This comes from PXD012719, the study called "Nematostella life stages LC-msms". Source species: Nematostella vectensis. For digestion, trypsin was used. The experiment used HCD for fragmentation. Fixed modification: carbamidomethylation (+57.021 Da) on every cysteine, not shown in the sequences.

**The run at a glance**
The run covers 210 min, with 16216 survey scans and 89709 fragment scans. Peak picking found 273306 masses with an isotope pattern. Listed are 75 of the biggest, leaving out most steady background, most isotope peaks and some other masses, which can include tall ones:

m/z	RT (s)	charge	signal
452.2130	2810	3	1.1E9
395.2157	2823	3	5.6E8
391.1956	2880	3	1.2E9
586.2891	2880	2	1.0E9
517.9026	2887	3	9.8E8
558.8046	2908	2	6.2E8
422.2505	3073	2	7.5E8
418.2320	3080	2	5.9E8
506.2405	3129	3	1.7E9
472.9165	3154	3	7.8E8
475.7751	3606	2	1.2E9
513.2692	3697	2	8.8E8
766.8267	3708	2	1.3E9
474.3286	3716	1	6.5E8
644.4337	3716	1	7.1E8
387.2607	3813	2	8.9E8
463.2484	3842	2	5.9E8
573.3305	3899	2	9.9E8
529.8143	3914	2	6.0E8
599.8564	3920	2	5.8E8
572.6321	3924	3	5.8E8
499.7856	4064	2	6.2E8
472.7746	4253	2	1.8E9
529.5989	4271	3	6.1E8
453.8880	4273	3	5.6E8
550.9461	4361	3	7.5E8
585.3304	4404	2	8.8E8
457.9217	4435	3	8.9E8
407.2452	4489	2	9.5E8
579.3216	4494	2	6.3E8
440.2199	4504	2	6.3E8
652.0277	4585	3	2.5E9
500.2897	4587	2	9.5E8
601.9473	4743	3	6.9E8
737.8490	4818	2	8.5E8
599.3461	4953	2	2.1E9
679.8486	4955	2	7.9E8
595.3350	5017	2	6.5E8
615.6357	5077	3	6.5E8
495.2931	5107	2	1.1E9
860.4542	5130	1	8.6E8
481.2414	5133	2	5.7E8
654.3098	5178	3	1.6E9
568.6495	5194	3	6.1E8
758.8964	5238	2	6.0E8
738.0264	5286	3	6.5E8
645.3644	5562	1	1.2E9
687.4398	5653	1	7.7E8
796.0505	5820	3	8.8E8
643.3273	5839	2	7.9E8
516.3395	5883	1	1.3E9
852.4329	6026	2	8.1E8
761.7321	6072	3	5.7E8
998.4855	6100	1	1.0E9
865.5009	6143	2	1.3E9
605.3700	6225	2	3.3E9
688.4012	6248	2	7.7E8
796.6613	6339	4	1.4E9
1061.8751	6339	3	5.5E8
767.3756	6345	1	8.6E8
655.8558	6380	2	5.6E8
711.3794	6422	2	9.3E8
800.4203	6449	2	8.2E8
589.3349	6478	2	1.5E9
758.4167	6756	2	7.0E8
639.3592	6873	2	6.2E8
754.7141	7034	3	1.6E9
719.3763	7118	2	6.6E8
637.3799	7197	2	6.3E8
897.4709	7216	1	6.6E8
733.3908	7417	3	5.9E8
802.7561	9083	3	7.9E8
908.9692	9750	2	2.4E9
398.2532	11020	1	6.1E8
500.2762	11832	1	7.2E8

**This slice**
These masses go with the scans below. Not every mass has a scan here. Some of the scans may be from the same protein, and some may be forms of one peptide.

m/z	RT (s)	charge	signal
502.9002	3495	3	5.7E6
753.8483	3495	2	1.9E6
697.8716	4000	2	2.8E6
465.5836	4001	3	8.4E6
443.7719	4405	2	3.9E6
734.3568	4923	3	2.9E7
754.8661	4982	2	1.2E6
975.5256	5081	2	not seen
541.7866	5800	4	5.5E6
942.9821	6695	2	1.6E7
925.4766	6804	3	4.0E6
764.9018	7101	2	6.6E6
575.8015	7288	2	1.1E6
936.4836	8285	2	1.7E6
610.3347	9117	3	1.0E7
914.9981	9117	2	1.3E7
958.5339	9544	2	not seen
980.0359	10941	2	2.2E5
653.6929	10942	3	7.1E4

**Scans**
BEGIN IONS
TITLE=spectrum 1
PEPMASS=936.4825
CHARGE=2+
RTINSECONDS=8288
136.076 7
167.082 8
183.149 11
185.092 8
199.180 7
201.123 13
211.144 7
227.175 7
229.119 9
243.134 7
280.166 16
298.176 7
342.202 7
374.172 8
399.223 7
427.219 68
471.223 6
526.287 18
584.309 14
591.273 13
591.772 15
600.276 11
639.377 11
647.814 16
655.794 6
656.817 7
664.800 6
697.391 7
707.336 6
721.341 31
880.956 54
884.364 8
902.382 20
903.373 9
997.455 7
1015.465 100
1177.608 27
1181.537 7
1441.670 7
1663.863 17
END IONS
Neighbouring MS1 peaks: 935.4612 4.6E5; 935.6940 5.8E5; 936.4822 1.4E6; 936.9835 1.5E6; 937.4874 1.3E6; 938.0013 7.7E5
Putative IDs:
#1 FGAHCESLLPSIEVLLS (highly likely, 90%)
From: Coatomer subunit gamma (NEMVEDRAFT_v1g186367, A7S6Q5)
Peak identities: b9 = 1015.465; internal PSIE = 427.219; b13^2 = 721.341; b8 = 902.382; internal PSIEV = 526.287; b12-18^2 = 647.814; internal LPS-18 = 280.166; b11-18^2 M+1 = 591.772; y2-18 = 201.123; b11-18^2 = 591.273; b11^2 = 600.276; b8-18 = 884.364; b13 = 1441.670; internal LPS = 298.176; b9-18 = 997.455; internal IEV = 342.202; b12^2 = 656.817; b11-18 = 1181.537

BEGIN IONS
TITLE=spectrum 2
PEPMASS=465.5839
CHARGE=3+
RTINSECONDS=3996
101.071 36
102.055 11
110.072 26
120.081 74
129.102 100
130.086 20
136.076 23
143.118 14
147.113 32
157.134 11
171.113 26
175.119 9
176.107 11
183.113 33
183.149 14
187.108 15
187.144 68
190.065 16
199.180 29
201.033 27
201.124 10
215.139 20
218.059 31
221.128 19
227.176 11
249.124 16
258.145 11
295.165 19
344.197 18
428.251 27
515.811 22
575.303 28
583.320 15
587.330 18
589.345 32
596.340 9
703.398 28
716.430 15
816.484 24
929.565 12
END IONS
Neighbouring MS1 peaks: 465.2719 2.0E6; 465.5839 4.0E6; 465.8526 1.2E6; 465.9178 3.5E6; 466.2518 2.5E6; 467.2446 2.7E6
Putative IDs:
#1 GCFTIIKGEIEK (almost certain, 99%)
From: Tetraspanin (NEMVEDRAFT_v1g237037, A7S901)
Peak identities: y1-18 = 129.102; immonium F = 120.081; y10^2 = 589.345; y1 = 147.113; b2 = 218.059; y6 = 703.398; y5 = 575.303; internal IKGE = 428.251; y7 = 816.484; y9^2 = 515.811; y1-17 = 130.086; a2 = 190.065; y8 = 929.565; immonium E = 102.055; y2-18 = 258.145

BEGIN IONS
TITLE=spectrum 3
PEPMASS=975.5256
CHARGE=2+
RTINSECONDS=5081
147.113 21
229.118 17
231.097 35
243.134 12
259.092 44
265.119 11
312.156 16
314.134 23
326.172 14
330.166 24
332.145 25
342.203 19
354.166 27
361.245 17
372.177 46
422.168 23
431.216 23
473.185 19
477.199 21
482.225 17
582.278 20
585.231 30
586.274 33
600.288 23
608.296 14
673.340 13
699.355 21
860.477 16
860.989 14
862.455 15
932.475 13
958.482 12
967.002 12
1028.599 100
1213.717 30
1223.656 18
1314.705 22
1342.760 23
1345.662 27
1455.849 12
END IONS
Putative IDs:
#1 TETYLEGKPLTQLDTLK (almost certain, 99%)
From: FAD-binding PCMH-type domain-containing protein (NEMVEDRAFT_v1g50036, A7RU77)
Peak identities: y9 = 1028.599; b2 = 231.097; y11 = 1213.717; b3 = 332.145; internal LDT = 330.166; b3-18 = 314.134; y12 = 1342.760; y1 = 147.113; b4-18 = 477.199; y3 = 361.245; internal LDT-18 = 312.156; y15^2 = 860.477; b5 = 608.296; y13 = 1455.849

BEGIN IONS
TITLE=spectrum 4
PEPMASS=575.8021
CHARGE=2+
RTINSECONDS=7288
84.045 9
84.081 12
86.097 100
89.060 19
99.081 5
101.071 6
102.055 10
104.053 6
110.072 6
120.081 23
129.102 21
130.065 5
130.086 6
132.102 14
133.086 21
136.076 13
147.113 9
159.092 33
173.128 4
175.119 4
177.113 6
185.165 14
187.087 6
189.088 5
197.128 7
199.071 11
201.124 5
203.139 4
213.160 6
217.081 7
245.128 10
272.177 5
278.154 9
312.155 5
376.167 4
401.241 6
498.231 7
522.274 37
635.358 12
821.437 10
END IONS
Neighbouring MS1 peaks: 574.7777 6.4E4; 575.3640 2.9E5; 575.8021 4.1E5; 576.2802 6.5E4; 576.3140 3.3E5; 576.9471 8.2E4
Putative IDs:
#1 ESIWLPFMK (almost certain, 99%)
From: Hydrolase RBBP9 (NEMVEDRAFT_v1g234790, A7S2A5)
Peak identities: immonium L/I = 86.097; y4 = 522.274; immonium W = 159.092; immonium F = 120.081; y1-18 = 129.102; y5 = 635.358; immonium K-17 = 84.081; b2-18 = 199.071; a1 = 102.055; y6 = 821.437; internal PF = 245.128; immonium E-18 = 84.045; y1 = 147.113; y2 = 278.154; b4-18 = 498.231; b2 = 217.081; y1-17 = 130.086; immonium M = 104.053; a2 = 189.088; b3-18 = 312.155; internal SI = 201.124; internal SI-28 = 173.128; internal PFM = 376.167

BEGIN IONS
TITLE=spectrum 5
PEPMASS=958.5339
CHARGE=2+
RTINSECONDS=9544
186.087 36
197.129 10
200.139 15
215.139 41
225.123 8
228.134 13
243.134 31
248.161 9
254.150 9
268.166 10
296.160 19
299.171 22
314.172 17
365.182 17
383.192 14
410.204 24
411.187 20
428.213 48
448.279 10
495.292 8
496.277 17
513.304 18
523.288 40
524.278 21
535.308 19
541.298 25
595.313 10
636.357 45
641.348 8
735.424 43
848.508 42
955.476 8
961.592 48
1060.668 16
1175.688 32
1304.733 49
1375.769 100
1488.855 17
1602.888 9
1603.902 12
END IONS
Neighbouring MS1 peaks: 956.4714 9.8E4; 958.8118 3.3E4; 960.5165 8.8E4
Putative IDs:
#1 ELANIAEDVIIVTSSLTK (almost certain, 99%)
From: Coatomer subunit gamma (NEMVEDRAFT_v1g186367, A7S6Q5)
Peak identities: y13 = 1375.769; y12 = 1304.733; y9 = 961.592; b4 = 428.213; y6 = 636.357; y7 = 735.424; y8 = 848.508; a2 = 215.139; b5-18 = 523.288; internal AN = 186.087; y11 = 1175.688; b2 = 243.134; b5 = 541.298; b4-18 = 410.204; internal LAN = 299.171; b4-17 = 411.187; y5 = 535.308; b3-18 = 296.160; a5 = 513.304; b3 = 314.172; y14 = 1488.855; y10 = 1060.668; internal NI-28 = 200.139; internal NI = 228.134; y15 M+1 = 1603.902; y4 = 448.279; b6-17 = 595.313; y2 = 248.161; y15 = 1602.888; b2-18 = 225.123; b9 = 955.476

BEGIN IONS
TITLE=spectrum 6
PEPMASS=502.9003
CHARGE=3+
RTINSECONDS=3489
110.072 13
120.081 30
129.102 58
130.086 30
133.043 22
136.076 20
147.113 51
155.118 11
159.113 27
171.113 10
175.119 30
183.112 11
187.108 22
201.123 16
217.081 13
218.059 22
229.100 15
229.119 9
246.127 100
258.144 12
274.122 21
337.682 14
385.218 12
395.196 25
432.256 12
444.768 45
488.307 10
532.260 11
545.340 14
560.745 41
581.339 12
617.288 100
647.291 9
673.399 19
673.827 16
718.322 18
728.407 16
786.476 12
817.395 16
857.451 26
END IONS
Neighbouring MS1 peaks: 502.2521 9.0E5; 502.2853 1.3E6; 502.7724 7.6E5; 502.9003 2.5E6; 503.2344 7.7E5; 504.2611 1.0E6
Putative IDs:
#1 CLLDTDDEVRDR (almost certain, 99%)
From: Coatomer subunit gamma (NEMVEDRAFT_v1g186367, A7S6Q5)
Peak identities: a2 = 246.127; y10^2 = 617.288; y9^2 = 560.745; y1 = 175.119; y6^2 = 395.196; a1 = 133.043; b2 = 274.122; y11^2 = 673.827; y5^2 = 337.682; internal EVR = 385.218

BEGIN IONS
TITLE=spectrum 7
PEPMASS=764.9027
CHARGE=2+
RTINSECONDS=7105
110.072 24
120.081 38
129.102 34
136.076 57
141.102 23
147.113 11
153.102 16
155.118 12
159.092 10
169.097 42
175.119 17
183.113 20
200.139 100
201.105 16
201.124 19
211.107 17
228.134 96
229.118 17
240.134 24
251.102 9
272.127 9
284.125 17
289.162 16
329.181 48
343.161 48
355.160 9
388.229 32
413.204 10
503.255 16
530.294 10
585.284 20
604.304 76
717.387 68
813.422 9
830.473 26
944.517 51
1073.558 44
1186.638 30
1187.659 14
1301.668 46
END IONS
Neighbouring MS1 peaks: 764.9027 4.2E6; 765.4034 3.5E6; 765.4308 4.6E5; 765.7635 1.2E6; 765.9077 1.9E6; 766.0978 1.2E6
Putative IDs:
#1 NLDLENLITDVNR (almost certain, 99%)
From: Coatomer subunit gamma (NEMVEDRAFT_v1g186367, A7S6Q5)
Peak identities: a2 = 200.139; b2 = 228.134; y5 = 604.304; y6 = 717.387; y8 = 944.517; b3 = 343.161; y11 = 1301.668; y9 = 1073.558; y3 = 388.229; y10 = 1186.638; y7 = 830.473; b5 = 585.284; internal LD-28 = 201.124; b2-17 = 211.107; internal LD = 229.118; y1 = 175.119; y4 = 503.255; y2 = 289.162

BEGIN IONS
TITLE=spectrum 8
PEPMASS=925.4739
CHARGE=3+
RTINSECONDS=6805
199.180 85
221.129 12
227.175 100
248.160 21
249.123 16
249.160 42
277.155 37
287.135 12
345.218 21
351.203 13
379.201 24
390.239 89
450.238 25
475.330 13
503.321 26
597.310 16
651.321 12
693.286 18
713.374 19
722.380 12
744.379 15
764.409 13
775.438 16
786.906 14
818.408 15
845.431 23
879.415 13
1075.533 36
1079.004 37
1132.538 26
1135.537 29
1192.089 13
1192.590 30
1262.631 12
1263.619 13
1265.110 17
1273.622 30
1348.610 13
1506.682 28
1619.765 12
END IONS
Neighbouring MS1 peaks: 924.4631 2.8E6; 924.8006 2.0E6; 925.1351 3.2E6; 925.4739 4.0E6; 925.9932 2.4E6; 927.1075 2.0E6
Putative IDs:
#1 ILYLINQGTHIGTSEGTETFFAMTK isolated at M+2 (almost certain, 99%)
From: Coatomer subunit gamma (NEMVEDRAFT_v1g186367, A7S6Q5)
Peak identities: b2 = 227.175; b3 = 390.239; a2 = 199.180; internal LY-28 = 249.160; internal LY = 277.155; y20^2 = 1079.004; y9 = 1075.533; y22^2 M+1 = 1192.590; y23^2 = 1273.622; y21^2 = 1135.537; y14 = 1506.682; b4 = 503.321; y10 = 1132.538; y4 = 450.238; y3 = 379.201; y7 = 845.431; y2 = 248.160; y23-17^2 = 1265.110; y5 = 597.310; internal TF = 249.123; y6 = 744.379; y12 = 1348.610; a4 = 475.330; y22^2 = 1192.089; internal TF-28 = 221.129; internal QGT = 287.135; y15 = 1619.765

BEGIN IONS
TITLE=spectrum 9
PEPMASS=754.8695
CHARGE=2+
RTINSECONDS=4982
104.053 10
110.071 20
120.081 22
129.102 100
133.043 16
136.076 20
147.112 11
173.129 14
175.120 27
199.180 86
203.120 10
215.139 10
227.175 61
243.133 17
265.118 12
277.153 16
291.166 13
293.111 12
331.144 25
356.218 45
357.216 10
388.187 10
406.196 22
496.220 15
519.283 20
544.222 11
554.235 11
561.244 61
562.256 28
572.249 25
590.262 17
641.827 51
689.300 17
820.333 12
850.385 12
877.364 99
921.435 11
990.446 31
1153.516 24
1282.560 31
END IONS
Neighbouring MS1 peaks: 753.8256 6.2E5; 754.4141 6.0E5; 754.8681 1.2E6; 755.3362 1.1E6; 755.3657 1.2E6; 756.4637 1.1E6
Putative IDs:
#1 IIEYLGMQPCER (almost certain, 99%)
From: Coatomer subunit gamma (NEMVEDRAFT_v1g186367, A7S6Q5)
Peak identities: y7 = 877.364; a2 = 199.180; y4 = 561.244; b2 = 227.175; b3 = 356.218; y8 = 990.446; y10 = 1282.560; y1 = 175.120; y9 = 1153.516; internal IEY = 406.196; immonium Y = 136.076; b4 = 519.283; internal IE = 243.133; y5 = 689.300; internal YL = 277.153; immonium C(cam) = 133.043; y6 = 820.333; internal EY = 293.111; internal EY-28 = 265.118; y4-17 = 544.222; internal IE-28 = 215.139; immonium M = 104.053; internal IEY-18 = 388.187

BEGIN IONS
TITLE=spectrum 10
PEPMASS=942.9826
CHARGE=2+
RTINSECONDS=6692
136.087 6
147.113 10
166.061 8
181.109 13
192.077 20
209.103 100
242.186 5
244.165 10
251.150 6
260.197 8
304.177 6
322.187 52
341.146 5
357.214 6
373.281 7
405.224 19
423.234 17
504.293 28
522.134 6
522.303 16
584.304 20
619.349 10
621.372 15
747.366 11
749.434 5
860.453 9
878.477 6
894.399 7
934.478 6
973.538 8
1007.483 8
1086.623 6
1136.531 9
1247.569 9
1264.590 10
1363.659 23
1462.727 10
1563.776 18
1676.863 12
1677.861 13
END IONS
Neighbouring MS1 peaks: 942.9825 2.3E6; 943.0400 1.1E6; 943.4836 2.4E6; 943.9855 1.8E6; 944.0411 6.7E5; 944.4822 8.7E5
Putative IDs: no peptide assigned
A peptide near this m/z would explain some peaks: LKDLESLLILYPNEPK (2+), giving y1 = 147.113; b2 = 242.186; y2 = 244.165; b3 = 357.214; y5 = 584.304; y6 = 747.366; y7 = 860.453; y8 = 973.538; y9 = 1086.623

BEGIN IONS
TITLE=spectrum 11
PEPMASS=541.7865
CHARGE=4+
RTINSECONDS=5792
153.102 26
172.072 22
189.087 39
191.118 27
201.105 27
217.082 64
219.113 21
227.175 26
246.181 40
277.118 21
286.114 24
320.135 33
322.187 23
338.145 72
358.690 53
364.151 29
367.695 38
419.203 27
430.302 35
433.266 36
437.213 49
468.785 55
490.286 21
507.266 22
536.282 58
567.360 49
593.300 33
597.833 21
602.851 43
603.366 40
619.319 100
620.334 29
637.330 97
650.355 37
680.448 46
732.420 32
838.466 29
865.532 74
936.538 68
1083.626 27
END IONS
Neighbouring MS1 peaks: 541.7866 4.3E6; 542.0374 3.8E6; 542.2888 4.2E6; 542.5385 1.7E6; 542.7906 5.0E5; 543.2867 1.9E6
Putative IDs: unassigned

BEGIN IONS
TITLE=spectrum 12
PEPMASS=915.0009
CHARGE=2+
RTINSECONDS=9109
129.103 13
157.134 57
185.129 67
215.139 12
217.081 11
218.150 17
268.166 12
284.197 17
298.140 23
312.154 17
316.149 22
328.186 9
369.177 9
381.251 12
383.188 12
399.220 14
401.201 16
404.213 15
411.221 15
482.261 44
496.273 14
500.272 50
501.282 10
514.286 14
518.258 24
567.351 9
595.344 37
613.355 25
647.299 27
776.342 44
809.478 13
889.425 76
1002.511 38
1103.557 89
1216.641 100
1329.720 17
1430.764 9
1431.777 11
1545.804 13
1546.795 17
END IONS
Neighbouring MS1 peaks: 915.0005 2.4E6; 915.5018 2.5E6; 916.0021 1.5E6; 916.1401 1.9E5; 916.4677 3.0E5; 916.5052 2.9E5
Putative IDs:
#1 AIVDTIITIIEENGEAK (almost certain, 99%)
From: Coatomer subunit gamma (NEMVEDRAFT_v1g186367, A7S6Q5)
Peak identities: y11 = 1216.641; y10 = 1103.557; y8 = 889.425; b2 = 185.129; a2 = 157.134; b5 = 500.272; b5-18 = 482.261; y7 = 776.342; y9 = 1002.511; b6-18 = 595.344; y6 = 647.299; b6 = 613.355; y5 = 518.258; internal VDT-18 = 298.140; internal VDT = 316.149; y12 = 1329.720; y14 M+1 = 1546.795; y2 = 218.150; b3 = 284.197; y4 = 404.213; b4 = 399.220; y1-18 = 129.103; b8-18 = 809.478; y14 = 1545.804; internal TI = 215.139; internal DT = 217.081; y13 M+1 = 1431.777; y13 = 1430.764; internal IVD = 328.186

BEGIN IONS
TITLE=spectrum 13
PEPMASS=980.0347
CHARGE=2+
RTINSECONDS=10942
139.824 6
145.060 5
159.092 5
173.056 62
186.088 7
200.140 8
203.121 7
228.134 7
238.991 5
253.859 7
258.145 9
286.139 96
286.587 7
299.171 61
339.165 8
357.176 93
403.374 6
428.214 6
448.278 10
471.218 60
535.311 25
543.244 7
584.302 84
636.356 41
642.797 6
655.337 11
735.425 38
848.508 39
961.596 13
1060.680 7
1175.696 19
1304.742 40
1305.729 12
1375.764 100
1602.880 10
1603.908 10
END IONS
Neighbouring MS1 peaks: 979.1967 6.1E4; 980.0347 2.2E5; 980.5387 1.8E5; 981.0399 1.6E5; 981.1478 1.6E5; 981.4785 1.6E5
Compared with scan 5, this peptide measures about 43.00 Da heavier. The peaks in common include scan 5's y7, y8, y9, y10, y11, y12, y13 and y15. Moved by the same mass: that scan's b2 to 286.139, b3 to 357.176, b4 to 471.218, b5 to 584.302.
Putative IDs:
#1 [Carbamyl]-ELANIAEDVIIVTSSLTK (highly likely, 90%)
From: Coatomer subunit gamma (NEMVEDRAFT_v1g186367, A7S6Q5)
Peak identities: y13 = 1375.764; b2 = 286.139; b3 = 357.176; b5 = 584.302; b1 = 173.056; internal LAN = 299.171; b4 = 471.218; y6 = 636.356; y12 = 1304.742; y8 = 848.508; y7 = 735.425; y5 = 535.311; y11 = 1175.696; y9 = 961.596; b12-18 = 1305.729; b6 = 655.337; y4 = 448.278; y15 = 1602.880; a2 = 258.145; b3-18 = 339.165; internal NI-28 = 200.140; y10 = 1060.680; internal AN = 186.088; internal NI = 228.134; internal NIAE = 428.214; a1 = 145.060

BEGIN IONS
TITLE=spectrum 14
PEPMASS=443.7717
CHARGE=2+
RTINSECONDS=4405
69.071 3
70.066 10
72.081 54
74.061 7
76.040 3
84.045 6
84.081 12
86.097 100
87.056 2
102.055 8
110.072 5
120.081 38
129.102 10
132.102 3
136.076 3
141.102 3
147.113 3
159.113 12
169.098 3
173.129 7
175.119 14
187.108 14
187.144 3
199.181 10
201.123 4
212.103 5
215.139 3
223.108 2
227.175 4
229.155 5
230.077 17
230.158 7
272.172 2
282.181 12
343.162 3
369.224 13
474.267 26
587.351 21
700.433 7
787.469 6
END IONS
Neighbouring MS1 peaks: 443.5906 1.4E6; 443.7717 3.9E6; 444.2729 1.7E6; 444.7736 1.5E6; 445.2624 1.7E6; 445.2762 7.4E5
Putative IDs:
#1 VSIIGLER (almost certain, 99%)
From: Coatomer subunit gamma (NEMVEDRAFT_v1g186367, A7S6Q5)
Peak identities: immonium L/I = 86.097; immonium V = 72.081; y4 = 474.267; y5 = 587.351; b2 = 187.108; y1 = 175.119; b3-18 = 282.181; a2 = 159.113; internal II-28 = 199.181; immonium E = 102.055; internal SI-28 = 173.129; y6 = 700.433; immonium E-18 = 84.045; y7 = 787.469; internal II = 227.175; internal SI = 201.123; b2-18 = 169.098

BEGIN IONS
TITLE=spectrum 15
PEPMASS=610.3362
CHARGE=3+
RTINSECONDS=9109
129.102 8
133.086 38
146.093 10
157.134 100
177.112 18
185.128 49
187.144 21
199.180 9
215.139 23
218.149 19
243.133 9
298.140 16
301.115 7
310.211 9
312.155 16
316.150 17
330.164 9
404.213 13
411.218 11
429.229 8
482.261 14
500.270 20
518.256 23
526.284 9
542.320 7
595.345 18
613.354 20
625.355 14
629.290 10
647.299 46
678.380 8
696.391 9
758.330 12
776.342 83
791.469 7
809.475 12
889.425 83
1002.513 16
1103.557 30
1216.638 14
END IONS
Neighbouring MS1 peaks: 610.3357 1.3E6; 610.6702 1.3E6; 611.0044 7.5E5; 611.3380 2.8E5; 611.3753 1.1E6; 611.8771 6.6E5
Same neutral mass as scan 12, in a different charge state and at about the same time. Recurring here: scan 12's y4, y5, y6, y7, y8, y9, y10 and y11.
Putative IDs:
#1 AIVDTIITIIEENGEAK (almost certain, 99%)
From: Coatomer subunit gamma (NEMVEDRAFT_v1g186367, A7S6Q5)
Peak identities: a2 = 157.134; y8 = 889.425; y7 = 776.342; b2 = 185.128; y6 = 647.299; y10 = 1103.557; y5 = 518.256; internal TI = 215.139; internal TI-28 = 187.144; b6 = 613.354; b5 = 500.270; y2 = 218.149; b6-18 = 595.345; internal VDT = 316.150; internal VDT-18 = 298.140; y9 = 1002.513; y11 = 1216.638; b5-18 = 482.261; y4 = 404.213; y7-18 = 758.330; b8-18 = 809.475; y6-18 = 629.290; internal IE = 243.133; y3-17 = 330.164; y1-18 = 129.102; internal ENG = 301.115

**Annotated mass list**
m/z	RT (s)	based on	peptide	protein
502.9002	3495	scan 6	CLLDTDDEVRDR	Coatomer subunit gamma (A7S6Q5)
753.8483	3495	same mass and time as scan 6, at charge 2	CLLDTDDEVRDR	Coatomer subunit gamma (A7S6Q5)
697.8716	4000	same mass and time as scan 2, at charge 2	GCFTIIKGEIEK	Tetraspanin (A7S901)
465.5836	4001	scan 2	GCFTIIKGEIEK	Tetraspanin (A7S901)
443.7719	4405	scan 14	VSIIGLER	Coatomer subunit gamma (A7S6Q5)
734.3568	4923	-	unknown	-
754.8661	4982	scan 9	IIEYLGMQPCER	Coatomer subunit gamma (A7S6Q5)
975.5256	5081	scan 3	TETYLEGKPLTQLDTLK	FAD-binding PCMH-type domain-containing protein (A7RU77)
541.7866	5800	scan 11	unknown	-
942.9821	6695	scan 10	unknown	-
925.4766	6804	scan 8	ILYLINQGTHIGTSEGTETFFAMTK isolated at M+2	Coatomer subunit gamma (A7S6Q5)
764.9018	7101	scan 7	NLDLENLITDVNR	Coatomer subunit gamma (A7S6Q5)
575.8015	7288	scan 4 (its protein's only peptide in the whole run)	ESIWLPFMK	Hydrolase RBBP9 (A7S2A5) (rests on one peptide)
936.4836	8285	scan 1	FGAHCESLLPSIEVLLS	Coatomer subunit gamma (A7S6Q5)
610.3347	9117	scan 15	AIVDTIITIIEENGEAK	Coatomer subunit gamma (A7S6Q5)
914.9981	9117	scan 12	AIVDTIITIIEENGEAK	Coatomer subunit gamma (A7S6Q5)
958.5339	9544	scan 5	ELANIAEDVIIVTSSLTK	Coatomer subunit gamma (A7S6Q5)
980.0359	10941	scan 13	[Carbamyl]-ELANIAEDVIIVTSSLTK	Coatomer subunit gamma (A7S6Q5)
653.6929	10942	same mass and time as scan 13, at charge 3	[Carbamyl]-ELANIAEDVIIVTSSLTK	Coatomer subunit gamma (A7S6Q5)

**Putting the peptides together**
- Scans 1, 5, 6, 7, 8, 9, 12, 13, 14 and 15: 8 peptides of Coatomer subunit gamma (NEMVEDRAFT_v1g186367, A7S6Q5). These scans cover residues 51-75, 94-111, 326-338, 416-432, 498-514, 516-527, 553-560 and 811-822 of its 881 residues.